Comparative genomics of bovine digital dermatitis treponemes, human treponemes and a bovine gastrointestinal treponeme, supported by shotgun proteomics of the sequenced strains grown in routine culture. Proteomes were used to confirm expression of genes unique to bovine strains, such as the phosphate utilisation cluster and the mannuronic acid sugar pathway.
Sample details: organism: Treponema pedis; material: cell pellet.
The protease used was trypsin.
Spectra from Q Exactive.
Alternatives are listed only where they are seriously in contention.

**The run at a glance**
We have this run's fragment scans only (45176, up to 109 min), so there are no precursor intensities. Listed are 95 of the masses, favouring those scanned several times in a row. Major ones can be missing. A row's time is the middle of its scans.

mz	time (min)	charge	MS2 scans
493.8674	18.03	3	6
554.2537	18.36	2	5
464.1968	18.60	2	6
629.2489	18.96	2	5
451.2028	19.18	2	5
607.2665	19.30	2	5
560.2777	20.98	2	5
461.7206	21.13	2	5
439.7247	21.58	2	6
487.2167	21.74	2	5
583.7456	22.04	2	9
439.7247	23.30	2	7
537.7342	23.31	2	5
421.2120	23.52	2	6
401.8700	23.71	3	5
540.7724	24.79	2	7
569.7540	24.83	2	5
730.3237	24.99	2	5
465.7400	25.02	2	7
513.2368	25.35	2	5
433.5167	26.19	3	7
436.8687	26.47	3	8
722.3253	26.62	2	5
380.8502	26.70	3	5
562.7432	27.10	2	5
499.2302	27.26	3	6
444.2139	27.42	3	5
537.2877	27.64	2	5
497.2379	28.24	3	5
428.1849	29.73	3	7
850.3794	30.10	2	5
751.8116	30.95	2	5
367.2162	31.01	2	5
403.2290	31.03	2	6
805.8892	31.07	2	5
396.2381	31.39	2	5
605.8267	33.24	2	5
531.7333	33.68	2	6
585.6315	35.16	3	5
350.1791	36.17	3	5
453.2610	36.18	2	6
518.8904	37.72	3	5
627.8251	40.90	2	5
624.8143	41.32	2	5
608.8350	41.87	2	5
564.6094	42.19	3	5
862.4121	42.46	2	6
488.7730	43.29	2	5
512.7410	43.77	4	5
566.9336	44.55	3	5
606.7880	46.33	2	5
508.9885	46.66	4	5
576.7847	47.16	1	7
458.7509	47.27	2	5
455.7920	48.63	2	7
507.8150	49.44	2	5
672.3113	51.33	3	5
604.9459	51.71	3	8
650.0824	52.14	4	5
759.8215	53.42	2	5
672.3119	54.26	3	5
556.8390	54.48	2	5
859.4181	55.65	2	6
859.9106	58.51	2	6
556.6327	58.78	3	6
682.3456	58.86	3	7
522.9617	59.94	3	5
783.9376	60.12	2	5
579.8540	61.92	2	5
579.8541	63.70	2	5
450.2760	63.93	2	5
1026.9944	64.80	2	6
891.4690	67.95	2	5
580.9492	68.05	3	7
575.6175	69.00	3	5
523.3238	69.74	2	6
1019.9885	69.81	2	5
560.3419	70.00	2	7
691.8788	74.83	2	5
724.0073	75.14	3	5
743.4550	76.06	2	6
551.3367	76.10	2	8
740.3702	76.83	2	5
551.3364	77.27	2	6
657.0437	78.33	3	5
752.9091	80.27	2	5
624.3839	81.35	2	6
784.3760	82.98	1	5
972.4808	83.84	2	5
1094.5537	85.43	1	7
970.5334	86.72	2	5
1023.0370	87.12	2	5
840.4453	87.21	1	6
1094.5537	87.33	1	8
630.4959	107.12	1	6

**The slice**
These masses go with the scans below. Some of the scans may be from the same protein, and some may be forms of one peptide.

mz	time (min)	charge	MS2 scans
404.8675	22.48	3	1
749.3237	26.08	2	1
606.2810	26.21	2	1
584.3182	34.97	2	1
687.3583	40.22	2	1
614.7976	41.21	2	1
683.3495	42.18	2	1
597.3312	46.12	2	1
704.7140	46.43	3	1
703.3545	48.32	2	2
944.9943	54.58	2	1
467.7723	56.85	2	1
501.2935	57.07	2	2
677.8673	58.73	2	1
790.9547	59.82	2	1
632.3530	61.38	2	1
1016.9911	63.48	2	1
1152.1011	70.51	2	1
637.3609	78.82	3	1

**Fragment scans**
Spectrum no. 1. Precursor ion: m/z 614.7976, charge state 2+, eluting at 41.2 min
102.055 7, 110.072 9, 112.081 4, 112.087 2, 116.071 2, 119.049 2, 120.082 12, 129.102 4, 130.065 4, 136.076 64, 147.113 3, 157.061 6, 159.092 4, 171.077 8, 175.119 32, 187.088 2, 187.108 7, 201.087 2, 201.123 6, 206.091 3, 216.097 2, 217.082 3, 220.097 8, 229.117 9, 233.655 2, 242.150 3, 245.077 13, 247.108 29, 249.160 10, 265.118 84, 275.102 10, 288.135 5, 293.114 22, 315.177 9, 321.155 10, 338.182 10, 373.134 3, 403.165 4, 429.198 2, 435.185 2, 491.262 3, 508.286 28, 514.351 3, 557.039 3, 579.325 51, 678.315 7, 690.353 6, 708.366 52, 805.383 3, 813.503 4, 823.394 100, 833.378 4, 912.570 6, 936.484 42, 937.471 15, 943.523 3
Peptide call: EYIDEAGLYR
Reliability: 0.99
Source protein: ATPase AAA (TPE_2286, S5ZWJ4, Treponema pedis)
What each peak is:
  102.055 a_1
  112.087 Imm-R-NH3
  136.076 Imm-Y
  175.119 y_1
  201.087 int(EA)
  201.123 int(ID-CO)
  217.082 int(DE-CO)
  229.117 int(ID)
  242.150 int(AGL)
  245.077 int(DE)
  265.118 a_2
  275.102 b_2-H2O
  293.114 b_2
  321.155 y_2-NH3
  338.182 y_2
  373.134 int(DEAG)
  429.198 int(IDEA)
  491.262 y_4-NH3
  508.286 y_4
  579.325 y_5
  690.353 y_6-H2O
  708.366 y_6
  805.383 y_7-H2O
  823.394 y_7
  936.484 y_8

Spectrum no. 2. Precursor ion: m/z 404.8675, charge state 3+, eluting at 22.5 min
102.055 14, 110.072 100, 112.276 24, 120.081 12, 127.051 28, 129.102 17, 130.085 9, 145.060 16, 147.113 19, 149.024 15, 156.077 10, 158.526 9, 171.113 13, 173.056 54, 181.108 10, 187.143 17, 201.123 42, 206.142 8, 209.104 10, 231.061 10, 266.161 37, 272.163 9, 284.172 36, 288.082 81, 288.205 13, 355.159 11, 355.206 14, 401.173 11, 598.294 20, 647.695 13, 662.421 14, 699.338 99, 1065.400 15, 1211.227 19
Peptide call: IGDDITENAHK
Reliability: 0.99
Source protein: DNA ligase (ligA, S5ZVM5, Treponema pedis)
What each peak is:
  102.055 Imm-E
  110.072 Imm-H
  129.102 y_1-H2O
  130.085 y_1-NH3
  147.113 y_1
  171.113 b_2
  266.161 y_2-H2O
  284.172 y_2
  288.082 int(GDD)
  355.206 y_3
  401.173 b_4
  598.294 y_5
  699.338 y_6

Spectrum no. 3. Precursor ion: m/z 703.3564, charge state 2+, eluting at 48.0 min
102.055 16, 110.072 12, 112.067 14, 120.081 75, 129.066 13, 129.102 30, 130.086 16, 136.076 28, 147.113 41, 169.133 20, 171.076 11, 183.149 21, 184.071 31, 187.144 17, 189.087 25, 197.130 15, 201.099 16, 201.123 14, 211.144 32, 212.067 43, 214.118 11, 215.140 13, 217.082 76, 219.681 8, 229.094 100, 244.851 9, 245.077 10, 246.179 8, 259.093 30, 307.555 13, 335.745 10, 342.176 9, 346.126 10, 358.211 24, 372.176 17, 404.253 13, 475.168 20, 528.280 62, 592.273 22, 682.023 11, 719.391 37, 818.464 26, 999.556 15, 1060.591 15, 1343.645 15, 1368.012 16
Peptide call: TDEELVSDLSAVK
Reliability: 0.99
Source protein: Serine/threonine protein phosphatase (TPE_0718, S6A850, Treponema pedis)
What each peak is:
  102.055 Imm-E
  129.102 y_1-H2O
  130.086 y_1-NH3
  147.113 y_1
  189.087 a_2
  217.082 b_2
  246.179 y_2
  346.126 b_3
  372.176 int(EEL)
  404.253 y_4
  475.168 b_4
  719.391 y_7
  818.464 y_8
  1060.591 y_10

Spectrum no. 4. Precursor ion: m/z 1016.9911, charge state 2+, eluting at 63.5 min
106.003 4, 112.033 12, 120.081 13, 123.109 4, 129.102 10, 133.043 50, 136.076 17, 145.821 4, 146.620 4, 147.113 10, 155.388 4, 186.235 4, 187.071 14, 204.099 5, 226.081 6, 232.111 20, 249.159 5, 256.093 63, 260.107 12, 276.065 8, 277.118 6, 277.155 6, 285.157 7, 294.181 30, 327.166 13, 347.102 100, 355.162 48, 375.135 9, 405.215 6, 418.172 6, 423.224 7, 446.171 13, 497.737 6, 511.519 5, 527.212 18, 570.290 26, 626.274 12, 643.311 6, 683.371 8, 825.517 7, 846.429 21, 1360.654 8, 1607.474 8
Peptide call: ADC(cam)VVQTENAVYIFEFK
Reliability: 0.99
Source protein: ATPase AAA (TPE_2286, S5ZWJ4, Treponema pedis)
What each peak is:
  120.081 Imm-F
  129.102 y_1-H2O
  133.043 Imm-C(cam)
  136.076 Imm-Y
  147.113 y_1
  187.071 b_2
  232.111 int(C(cam)V-CO)
  260.107 int(C(cam)V)
  276.065 int(DC(cam))
  277.118 int(FE)
  277.155 y_2-NH3
  285.157 int(NAV)
  294.181 y_2
  347.102 b_3
  375.135 int(DC(cam)V)
  405.215 y_3-H2O
  418.172 a_4
  423.224 y_3
  446.171 b_4
  570.290 y_4
  683.371 y_5
  846.429 y_6

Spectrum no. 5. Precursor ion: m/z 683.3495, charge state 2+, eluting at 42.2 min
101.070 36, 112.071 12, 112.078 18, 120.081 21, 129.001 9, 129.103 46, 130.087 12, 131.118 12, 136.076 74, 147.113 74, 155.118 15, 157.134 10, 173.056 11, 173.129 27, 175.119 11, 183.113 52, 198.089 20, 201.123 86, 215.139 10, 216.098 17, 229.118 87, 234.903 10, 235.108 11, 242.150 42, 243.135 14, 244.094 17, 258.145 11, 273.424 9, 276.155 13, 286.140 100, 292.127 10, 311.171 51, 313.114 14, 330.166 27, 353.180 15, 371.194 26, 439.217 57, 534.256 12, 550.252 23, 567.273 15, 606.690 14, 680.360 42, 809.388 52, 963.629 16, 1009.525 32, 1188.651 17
Peptide call: LDGASIELQYEK
Reliability: 0.99
Source protein: DNA ligase (ligA, S5ZVM5, Treponema pedis)
What each peak is:
  101.070 Imm-Q
  129.103 y_1-H2O
  130.087 y_1-NH3
  136.076 Imm-Y
  147.113 y_1
  173.056 int(DG)
  198.089 int(GAS-H2O)
  201.123 a_2
  215.139 int(IE-CO)
  216.098 int(GAS)
  229.118 b_2
  242.150 int(LQ)
  243.135 int(IE)
  244.094 int(DGA)
  258.145 a_3
  276.155 y_2
  286.140 b_3
  292.127 int(QY)
  330.166 int(SIE)
  353.180 int(ELQ-H2O)
  371.194 int(ELQ)
  439.217 y_3
  534.256 int(ELQY)
  550.252 y_4-NH3
  567.273 y_4
  680.360 y_5
  809.388 y_6
  1009.525 y_8

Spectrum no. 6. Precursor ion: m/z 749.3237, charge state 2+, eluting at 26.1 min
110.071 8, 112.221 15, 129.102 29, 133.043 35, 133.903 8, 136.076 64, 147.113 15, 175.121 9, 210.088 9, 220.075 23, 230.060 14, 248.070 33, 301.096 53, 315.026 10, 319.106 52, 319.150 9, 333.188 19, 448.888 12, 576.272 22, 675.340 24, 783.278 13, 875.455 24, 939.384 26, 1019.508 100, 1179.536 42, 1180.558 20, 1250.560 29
Peptide call: C(cam)SAC(cam)GSSLVNEGTR
Reliability: 0.99
Source protein: DNA ligase (ligA, S5ZVM5, Treponema pedis)
What each peak is:
  133.043 a_1
  175.121 y_1
  220.075 a_2
  230.060 b_2-H2O
  248.070 b_2
  301.096 b_3-H2O
  319.106 b_3
  333.188 y_3
  576.272 y_5
  675.340 y_6
  875.455 y_8
  1019.508 y_10
  1179.536 y_11

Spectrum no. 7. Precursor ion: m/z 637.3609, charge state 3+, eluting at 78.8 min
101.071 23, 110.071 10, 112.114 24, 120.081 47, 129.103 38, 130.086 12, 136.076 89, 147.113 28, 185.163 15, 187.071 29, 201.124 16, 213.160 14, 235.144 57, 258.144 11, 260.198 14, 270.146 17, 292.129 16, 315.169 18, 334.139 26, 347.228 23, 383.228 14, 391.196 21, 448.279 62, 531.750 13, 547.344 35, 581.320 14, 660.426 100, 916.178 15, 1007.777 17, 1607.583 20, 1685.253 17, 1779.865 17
Peptide call: VYQFGEVLSNILVTSLK
Reliability: 0.90
Source protein: DNA ligase (ligA, S5ZVM5, Treponema pedis)
What each peak is:
  101.071 Imm-Q
  120.081 Imm-F
  129.103 y_1-H2O
  130.086 y_1-NH3
  136.076 Imm-Y
  147.113 y_1
  185.163 int(VL-CO)
  187.071 int(GE)
  201.124 int(LS)
  213.160 int(VL)
  235.144 a_2
  260.198 y_2
  292.129 int(YQ)
  334.139 int(FGE)
  347.228 y_3
  391.196 b_3
  448.279 y_4
  547.344 y_5
  660.426 y_6

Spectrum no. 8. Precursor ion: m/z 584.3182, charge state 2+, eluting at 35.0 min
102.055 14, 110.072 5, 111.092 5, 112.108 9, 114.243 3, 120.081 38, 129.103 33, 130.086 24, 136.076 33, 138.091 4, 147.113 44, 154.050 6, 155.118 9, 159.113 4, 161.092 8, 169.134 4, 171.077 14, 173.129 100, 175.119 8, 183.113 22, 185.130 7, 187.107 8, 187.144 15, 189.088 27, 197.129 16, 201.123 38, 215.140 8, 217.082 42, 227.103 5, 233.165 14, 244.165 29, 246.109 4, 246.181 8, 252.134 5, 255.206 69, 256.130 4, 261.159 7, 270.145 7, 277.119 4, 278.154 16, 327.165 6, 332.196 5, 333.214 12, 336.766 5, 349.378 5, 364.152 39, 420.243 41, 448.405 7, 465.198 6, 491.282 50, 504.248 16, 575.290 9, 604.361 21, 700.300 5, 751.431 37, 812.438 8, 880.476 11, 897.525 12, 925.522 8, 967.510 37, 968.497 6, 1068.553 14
Peptide call: VTSEFIASSVK
Reliability: 0.99
Source protein: RRF2 family protein (TPE_0905, S6A3B0, Treponema pedis)
What each peak is:
  102.055 Imm-E
  120.081 Imm-F
  129.103 y_1-H2O
  130.086 y_1-NH3
  147.113 y_1
  159.113 int(SV-CO)
  161.092 int(TS-CO)
  171.077 int(TS-H2O)
  173.129 a_2
  183.113 b_2-H2O
  187.107 int(SV)
  189.088 int(TS)
  201.123 b_2
  217.082 int(SE)
  233.165 int(FI-CO)
  246.109 int(ASS)
  246.181 y_2
  261.159 int(FI)
  270.145 b_3-H2O
  277.119 int(EF)
  332.196 int(FIA)
  333.214 y_3
  364.152 int(SEF)
  420.243 y_4
  465.198 int(TSEF)
  491.282 y_5
  604.361 y_6
  751.431 y_7
  880.476 y_8
  967.510 y_9
  1068.553 y_10

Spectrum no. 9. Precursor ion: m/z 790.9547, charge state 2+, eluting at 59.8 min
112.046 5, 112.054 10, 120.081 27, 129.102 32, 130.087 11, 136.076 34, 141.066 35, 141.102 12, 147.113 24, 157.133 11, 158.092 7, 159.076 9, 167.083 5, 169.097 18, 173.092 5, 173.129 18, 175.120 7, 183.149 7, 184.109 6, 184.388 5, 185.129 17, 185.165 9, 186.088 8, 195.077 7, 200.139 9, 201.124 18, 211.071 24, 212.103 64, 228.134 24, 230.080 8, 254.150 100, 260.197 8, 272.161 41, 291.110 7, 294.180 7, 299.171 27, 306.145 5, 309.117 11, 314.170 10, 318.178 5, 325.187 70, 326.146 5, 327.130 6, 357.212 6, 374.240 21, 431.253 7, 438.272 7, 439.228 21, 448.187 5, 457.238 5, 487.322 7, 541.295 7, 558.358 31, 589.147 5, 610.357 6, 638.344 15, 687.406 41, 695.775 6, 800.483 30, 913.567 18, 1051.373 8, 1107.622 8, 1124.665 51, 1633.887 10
Peptide call: ASLANPNIIEALNLK
Reliability: 0.99
Source protein: DNA ligase (ligA, S5ZVM5, Treponema pedis)
What each peak is:
  129.102 y_1-H2O
  130.087 y_1-NH3
  141.066 b_2-H2O
  147.113 y_1
  157.133 int(LA-CO)
  158.092 int(AN-CO)
  159.076 b_2
  173.129 int(SL-CO)
  184.109 int(NP-CO)
  185.129 int(LA)
  186.088 int(AN)
  200.139 int(NI-CO)
  201.124 int(SL)
  212.103 int(NP)
  228.134 int(NI)
  254.150 b_3-H2O
  260.197 y_2
  272.161 b_3
  299.171 int(LAN)
  314.170 int(IEA)
  325.187 b_4-H2O
  326.146 int(NPN)
  357.212 y_3-NH3
  374.240 y_3
  438.272 int(PNII)
  439.228 b_5-H2O
  457.238 b_5
  487.322 y_4
  558.358 y_5
  687.406 y_6
  800.483 y_7
  913.567 y_8
  1107.622 y_10-NH3
  1124.665 y_10

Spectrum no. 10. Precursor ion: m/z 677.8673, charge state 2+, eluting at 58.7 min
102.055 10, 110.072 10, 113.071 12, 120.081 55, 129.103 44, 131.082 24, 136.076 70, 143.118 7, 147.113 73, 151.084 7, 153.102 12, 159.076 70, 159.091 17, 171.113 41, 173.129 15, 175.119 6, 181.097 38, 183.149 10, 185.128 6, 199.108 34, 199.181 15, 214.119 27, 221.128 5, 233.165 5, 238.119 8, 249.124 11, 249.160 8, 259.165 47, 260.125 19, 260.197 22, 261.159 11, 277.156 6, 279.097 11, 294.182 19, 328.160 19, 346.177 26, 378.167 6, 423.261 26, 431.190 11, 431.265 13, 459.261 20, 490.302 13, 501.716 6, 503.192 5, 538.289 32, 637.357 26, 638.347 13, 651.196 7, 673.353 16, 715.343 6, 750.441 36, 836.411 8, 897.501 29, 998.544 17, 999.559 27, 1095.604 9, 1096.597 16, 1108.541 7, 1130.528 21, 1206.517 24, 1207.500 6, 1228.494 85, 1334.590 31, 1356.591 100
Peptide call: TGTPTFLVDYLK
Reliability: 0.99
Source protein: ATPase AAA (TPE_2286, S5ZWJ4, Treponema pedis)
What each peak is:
  120.081 Imm-F
  129.103 y_1-H2O
  131.082 a_2
  136.076 Imm-Y
  147.113 y_1
  159.076 b_2
  260.125 b_3
  260.197 y_2
  346.177 int(PTF)
  378.167 int(VDY)
  423.261 y_3
  459.261 int(PTFL)
  538.289 y_4
  637.357 y_5
  673.353 int(PTFLVD)
  750.441 y_6
  897.501 y_7
  1095.604 y_9

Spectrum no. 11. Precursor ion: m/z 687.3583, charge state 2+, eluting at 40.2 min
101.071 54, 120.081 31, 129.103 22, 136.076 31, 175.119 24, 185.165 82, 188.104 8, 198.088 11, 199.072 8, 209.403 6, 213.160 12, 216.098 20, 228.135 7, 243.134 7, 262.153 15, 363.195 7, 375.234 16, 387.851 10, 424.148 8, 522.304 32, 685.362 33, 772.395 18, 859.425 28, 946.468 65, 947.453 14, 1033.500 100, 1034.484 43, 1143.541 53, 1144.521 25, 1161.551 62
Peptide call: LVQSSSSYFLSR
Reliability: 0.99
Source protein: ATPase AAA (TPE_2286, S5ZWJ4, Treponema pedis)
What each peak is:
  101.071 Imm-Q
  120.081 Imm-F
  136.076 Imm-Y
  175.119 y_1
  185.165 a_2
  188.104 int(QS-CO)
  198.088 int(QS-H2O)
  213.160 b_2
  216.098 int(QS)
  228.135 int(VQ)
  262.153 y_2
  375.234 y_3
  522.304 y_4
  685.362 y_5
  772.395 y_6
  859.425 y_7
  946.468 y_8
  1033.500 y_9
  1143.541 y_10-H2O
  1144.521 y_10-NH3
  1161.551 y_10

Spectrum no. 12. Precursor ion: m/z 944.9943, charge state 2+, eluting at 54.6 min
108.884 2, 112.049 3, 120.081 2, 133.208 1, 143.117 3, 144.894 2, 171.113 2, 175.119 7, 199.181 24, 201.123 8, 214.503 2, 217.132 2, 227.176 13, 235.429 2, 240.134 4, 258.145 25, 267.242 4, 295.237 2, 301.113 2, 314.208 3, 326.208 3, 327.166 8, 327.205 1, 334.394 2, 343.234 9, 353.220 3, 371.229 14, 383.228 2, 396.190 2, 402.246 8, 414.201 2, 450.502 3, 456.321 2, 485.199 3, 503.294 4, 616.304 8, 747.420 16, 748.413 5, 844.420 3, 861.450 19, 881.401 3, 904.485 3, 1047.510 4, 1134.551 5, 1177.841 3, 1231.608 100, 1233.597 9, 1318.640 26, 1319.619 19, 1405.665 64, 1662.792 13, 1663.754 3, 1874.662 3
Peptide call: ILSGLSSPSGENPFTGGIR
Reliability: 0.99
Source protein: DNA ligase (ligA, S5ZVM5, Treponema pedis)
What each peak is:
  120.081 Imm-F
  143.117 int(GL-CO)
  171.113 int(GL)
  175.119 y_1
  199.181 a_2
  201.123 int(LS)
  227.176 b_2
  240.134 int(LSG-H2O)
  258.145 int(LSG)
  301.113 int(GEN)
  314.208 b_3
  343.234 a_4
  353.220 b_4-H2O
  371.229 b_4
  402.246 y_4
  485.199 int(PSGEN)
  503.294 y_5
  616.304 y_12++
  747.420 y_7
  861.450 y_8
  1134.551 y_11
  1231.608 y_12
  1318.640 y_13
  1405.665 y_14
  1662.792 y_17

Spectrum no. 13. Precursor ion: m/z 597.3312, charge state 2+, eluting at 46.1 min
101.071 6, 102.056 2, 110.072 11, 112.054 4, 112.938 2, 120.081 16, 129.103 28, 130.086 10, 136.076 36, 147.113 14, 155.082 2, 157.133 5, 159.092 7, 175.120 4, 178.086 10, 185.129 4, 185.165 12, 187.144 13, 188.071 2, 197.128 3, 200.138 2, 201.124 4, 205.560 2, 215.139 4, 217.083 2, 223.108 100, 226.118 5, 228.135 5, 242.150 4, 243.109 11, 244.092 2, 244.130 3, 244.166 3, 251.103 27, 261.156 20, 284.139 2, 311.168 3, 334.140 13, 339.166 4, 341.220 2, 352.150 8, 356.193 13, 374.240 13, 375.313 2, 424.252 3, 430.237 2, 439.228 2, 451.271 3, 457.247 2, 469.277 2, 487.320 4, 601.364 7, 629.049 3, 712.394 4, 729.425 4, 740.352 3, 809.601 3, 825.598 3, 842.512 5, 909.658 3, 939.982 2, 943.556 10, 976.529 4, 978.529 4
Peptide call: SYTLQNILNK
Reliability: 0.99
Source protein: RRF2 family protein (TPE_0905, S6A3B0, Treponema pedis)
What each peak is:
  101.071 Imm-Q
  129.103 y_1-H2O
  130.086 y_1-NH3
  136.076 Imm-Y
  147.113 y_1
  187.144 int(TL-CO)
  197.128 int(TL-H2O)
  200.138 int(NI-CO)
  215.139 int(TL)
  223.108 a_2
  228.135 int(NI)
  242.150 int(LQ)
  243.109 int(QN)
  244.130 y_2-NH3
  251.103 b_2
  261.156 y_2
  334.140 b_3-H2O
  341.220 int(NIL)
  352.150 b_3
  356.193 int(LQN)
  374.240 y_3
  469.277 int(LQNI)
  487.320 y_4
  601.364 y_5
  712.394 y_6-NH3
  729.425 y_6
  842.512 y_7
  943.556 y_8

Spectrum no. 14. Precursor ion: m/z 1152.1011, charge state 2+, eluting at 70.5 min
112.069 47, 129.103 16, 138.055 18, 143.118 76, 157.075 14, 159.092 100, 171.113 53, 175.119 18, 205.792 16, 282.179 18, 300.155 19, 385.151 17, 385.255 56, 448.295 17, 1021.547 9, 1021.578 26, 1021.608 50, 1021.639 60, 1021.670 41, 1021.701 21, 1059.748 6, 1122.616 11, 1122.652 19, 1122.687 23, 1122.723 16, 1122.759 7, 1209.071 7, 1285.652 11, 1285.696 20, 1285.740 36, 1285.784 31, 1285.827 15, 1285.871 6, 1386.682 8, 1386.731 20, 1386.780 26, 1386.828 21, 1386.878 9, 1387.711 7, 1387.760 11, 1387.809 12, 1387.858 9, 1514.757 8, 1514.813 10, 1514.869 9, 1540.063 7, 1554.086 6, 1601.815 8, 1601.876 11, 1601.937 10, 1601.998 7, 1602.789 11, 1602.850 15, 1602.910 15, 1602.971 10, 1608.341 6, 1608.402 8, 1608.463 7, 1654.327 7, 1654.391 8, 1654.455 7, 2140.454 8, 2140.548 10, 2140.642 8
Peptide call: GIEWSESGATYTPIALIEPIR
Reliability: 0.99
Source protein: DNA ligase (ligA, S5ZVM5, Treponema pedis)
What each peak is:
  143.118 a_2
  159.092 Imm-W
  171.113 b_2
  175.119 y_1
  282.179 int(PIA)
  300.155 b_3
  385.255 y_3
  1021.639 y_9
  1122.687 y_10
  1285.740 y_11
  1386.780 y_12
  1514.869 y_14
  1601.876 y_15

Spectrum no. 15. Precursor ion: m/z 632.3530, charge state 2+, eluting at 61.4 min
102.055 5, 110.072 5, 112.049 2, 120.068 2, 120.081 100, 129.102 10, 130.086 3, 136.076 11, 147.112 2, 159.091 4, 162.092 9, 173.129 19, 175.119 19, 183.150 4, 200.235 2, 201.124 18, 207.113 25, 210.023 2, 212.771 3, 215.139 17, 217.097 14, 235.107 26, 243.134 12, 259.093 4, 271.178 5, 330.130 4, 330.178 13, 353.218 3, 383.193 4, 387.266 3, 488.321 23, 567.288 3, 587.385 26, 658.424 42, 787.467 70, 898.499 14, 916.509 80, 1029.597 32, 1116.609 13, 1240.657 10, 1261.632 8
Peptide call: FSLEEAVTVLR
Reliability: 0.99
Source protein: DNA ligase (ligA, S5ZVM5, Treponema pedis)
What each peak is:
  102.055 Imm-E
  120.081 Imm-F
  173.129 int(SL-CO)
  175.119 y_1
  201.124 int(SL)
  207.113 a_2
  215.139 int(LE-CO)
  217.097 b_2-H2O
  235.107 b_2
  243.134 int(LE)
  259.093 int(EE)
  271.178 y_2-NH3
  330.130 int(EEA)
  330.178 b_3-H2O
  387.266 y_3
  488.321 y_4
  587.385 y_5
  658.424 y_6
  787.467 y_7
  898.499 y_8-H2O
  916.509 y_8
  1029.597 y_9
  1116.609 y_10

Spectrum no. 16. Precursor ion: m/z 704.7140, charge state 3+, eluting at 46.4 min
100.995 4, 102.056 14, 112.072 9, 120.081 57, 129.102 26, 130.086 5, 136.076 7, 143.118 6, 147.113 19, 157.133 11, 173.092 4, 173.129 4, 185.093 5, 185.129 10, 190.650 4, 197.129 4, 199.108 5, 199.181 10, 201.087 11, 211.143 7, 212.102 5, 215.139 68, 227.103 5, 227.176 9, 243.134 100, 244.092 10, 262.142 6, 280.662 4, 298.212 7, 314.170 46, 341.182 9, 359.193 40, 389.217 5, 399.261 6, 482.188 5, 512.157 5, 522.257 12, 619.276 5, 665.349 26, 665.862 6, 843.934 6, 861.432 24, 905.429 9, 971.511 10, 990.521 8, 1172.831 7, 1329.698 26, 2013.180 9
Peptide call: IEALIENPSGVKPIEYPDK
Reliability: 0.90
Source protein: DNA ligase (ligA, S5ZVM5, Treponema pedis)
What each peak is:
  102.056 Imm-E
  129.102 y_1-H2O
  130.086 y_1-NH3
  136.076 Imm-Y
  147.113 y_1
  157.133 int(AL-CO)
  173.092 int(EA-CO)
  185.093 int(PS)
  185.129 int(AL)
  199.181 int(LI-CO)
  201.087 int(EA)
  211.143 int(PI)
  212.102 int(NP)
  215.139 a_2
  227.176 int(LI)
  243.134 b_2
  244.092 int(EN)
  262.142 y_2
  298.212 int(ALI)
  314.170 b_3
  341.182 y_3-H2O
  359.193 y_3
  522.257 y_4
  665.349 y_12++
  665.862 b_13-H2O++
  861.432 y_7
  971.511 y_8-H2O
  1329.698 y_12

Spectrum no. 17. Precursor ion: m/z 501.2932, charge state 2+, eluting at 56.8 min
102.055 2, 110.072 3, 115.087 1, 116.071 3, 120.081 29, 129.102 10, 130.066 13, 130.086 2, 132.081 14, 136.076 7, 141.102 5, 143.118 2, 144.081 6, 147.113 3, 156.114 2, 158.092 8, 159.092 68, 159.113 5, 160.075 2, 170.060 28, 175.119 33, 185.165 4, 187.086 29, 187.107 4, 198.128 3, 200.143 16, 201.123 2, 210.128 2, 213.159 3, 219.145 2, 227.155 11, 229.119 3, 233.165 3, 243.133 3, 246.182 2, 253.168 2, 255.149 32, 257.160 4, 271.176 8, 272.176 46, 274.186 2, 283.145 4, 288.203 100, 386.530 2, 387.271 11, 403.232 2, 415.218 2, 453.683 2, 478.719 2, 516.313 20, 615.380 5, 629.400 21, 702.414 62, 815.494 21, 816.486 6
Peptide call: WISVLDIR
Reliability: 0.99
Source protein: DNA ligase (ligA, S5ZVM5, Treponema pedis)
What each peak is:
  158.092 y_1-NH3
  159.092 Imm-W
  159.113 int(SV-CO)
  175.119 y_1
  185.165 int(VL-CO)
  187.107 int(SV)
  201.123 int(IS)
  213.159 int(VL)
  229.119 int(LD)
  271.176 y_2-NH3
  272.176 a_2
  288.203 y_2
  403.232 y_3
  415.218 int(SVLD)
  516.313 y_4
  615.380 y_5
  702.414 y_6
  815.494 y_7

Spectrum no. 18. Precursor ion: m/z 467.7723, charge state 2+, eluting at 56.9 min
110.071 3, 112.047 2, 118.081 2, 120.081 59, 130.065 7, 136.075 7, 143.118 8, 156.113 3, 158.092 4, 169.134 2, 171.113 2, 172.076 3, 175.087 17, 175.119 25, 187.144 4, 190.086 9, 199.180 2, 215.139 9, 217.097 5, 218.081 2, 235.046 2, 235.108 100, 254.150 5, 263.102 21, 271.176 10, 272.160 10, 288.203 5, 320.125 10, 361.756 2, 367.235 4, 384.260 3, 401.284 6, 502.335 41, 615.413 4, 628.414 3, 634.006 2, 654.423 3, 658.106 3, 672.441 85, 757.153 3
Peptide call: DFGITLIR
Reliability: 0.99
Source protein: DNA ligase (ligA, S5ZVM5, Treponema pedis)
What each peak is:
  120.081 Imm-F
  143.118 int(GI-CO)
  158.092 y_1-NH3
  171.113 int(GI)
  175.119 y_1
  187.144 int(IT-CO)
  215.139 int(IT)
  235.108 a_2
  254.150 int(GIT-H2O)
  263.102 b_2
  271.176 y_2-NH3
  272.160 int(GIT)
  288.203 y_2
  320.125 b_3
  384.260 y_3-NH3
  401.284 y_3
  502.335 y_4
  615.413 y_5
  654.423 y_6-H2O
  672.441 y_6

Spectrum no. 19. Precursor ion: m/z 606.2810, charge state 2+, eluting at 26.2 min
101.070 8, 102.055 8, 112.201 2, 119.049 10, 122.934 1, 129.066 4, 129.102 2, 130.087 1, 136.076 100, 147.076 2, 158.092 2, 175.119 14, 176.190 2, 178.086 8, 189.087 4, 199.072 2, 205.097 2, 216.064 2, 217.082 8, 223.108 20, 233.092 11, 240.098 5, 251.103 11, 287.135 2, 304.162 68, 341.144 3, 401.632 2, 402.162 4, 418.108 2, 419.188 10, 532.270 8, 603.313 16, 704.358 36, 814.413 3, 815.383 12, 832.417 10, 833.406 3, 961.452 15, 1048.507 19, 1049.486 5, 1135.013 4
Peptide call: YSEQTALDER
Reliability: 0.99
Source protein: ATPase AAA (TPE_2286, S5ZWJ4, Treponema pedis)
What each peak is:
  101.070 Imm-Q
  102.055 Imm-E
  136.076 Imm-Y
  158.092 y_1-NH3
  175.119 y_1
  189.087 int(SE-CO)
  199.072 int(SE-H2O)
  217.082 int(SE)
  223.108 a_2
  233.092 b_2-H2O
  251.103 b_2
  287.135 y_2-NH3
  304.162 y_2
  402.162 y_3-NH3
  419.188 y_3
  532.270 y_4
  603.313 y_5
  704.358 y_6
  814.413 y_7-H2O
  815.383 y_7-NH3
  832.417 y_7
  961.452 y_8
  1048.507 y_9

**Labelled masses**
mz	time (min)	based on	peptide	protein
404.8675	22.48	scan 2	IGDDITENAHK	ligA
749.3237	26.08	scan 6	C(cam)SAC(cam)GSSLVNEGTR	ligA
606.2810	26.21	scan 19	YSEQTALDER	ATPase AAA (S5ZWJ4)
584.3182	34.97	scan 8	VTSEFIASSVK	RRF2 family protein (S6A3B0)
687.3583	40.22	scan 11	LVQSSSSYFLSR	ATPase AAA (S5ZWJ4)
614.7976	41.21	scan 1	EYIDEAGLYR	ATPase AAA (S5ZWJ4)
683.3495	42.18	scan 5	LDGASIELQYEK	ligA
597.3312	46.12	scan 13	SYTLQNILNK	RRF2 family protein (S6A3B0)
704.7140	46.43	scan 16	IEALIENPSGVKPIEYPDK	ligA
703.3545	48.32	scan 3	TDEELVSDLSAVK	Serine/threonine protein phosphatase (S6A850)
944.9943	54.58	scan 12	ILSGLSSPSGENPFTGGIR	ligA
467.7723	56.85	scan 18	DFGITLIR	ligA
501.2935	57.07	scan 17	WISVLDIR	ligA
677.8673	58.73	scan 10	TGTPTFLVDYLK	ATPase AAA (S5ZWJ4)
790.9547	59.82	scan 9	ASLANPNIIEALNLK	ligA
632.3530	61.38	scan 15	FSLEEAVTVLR	ligA
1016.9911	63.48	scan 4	ADC(cam)VVQTENAVYIFEFK	ATPase AAA (S5ZWJ4)
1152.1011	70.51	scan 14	GIEWSESGATYTPIALIEPIR	ligA
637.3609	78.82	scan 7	VYQFGEVLSNILVTSLK	ligA

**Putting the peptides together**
- Scans 1, 4, 10, 11 and 19: 5 peptides of ATPase AAA (TPE_2286, S5ZWJ4, Treponema pedis). These scans cover residues 48-59, 114-123, 314-325, 369-378 and 479-495 of its 547 residues.
- Scans 2, 5, 6, 7, 9, 12, 14, 15, 16, 17 and 18: 11 peptides of DNA ligase (ligA, S5ZVM5, Treponema pedis). These scans cover residues 100-111, 125-135, 142-160, 296-327, 336-350, 367-399, 418-433 and 523-539 of its 643 residues.
- Scans 8 and 13: 2 peptides of RRF2 family protein (TPE_0905, S6A3B0, Treponema pedis). These scans cover residues 36-46 and 138-147 of its 149 residues.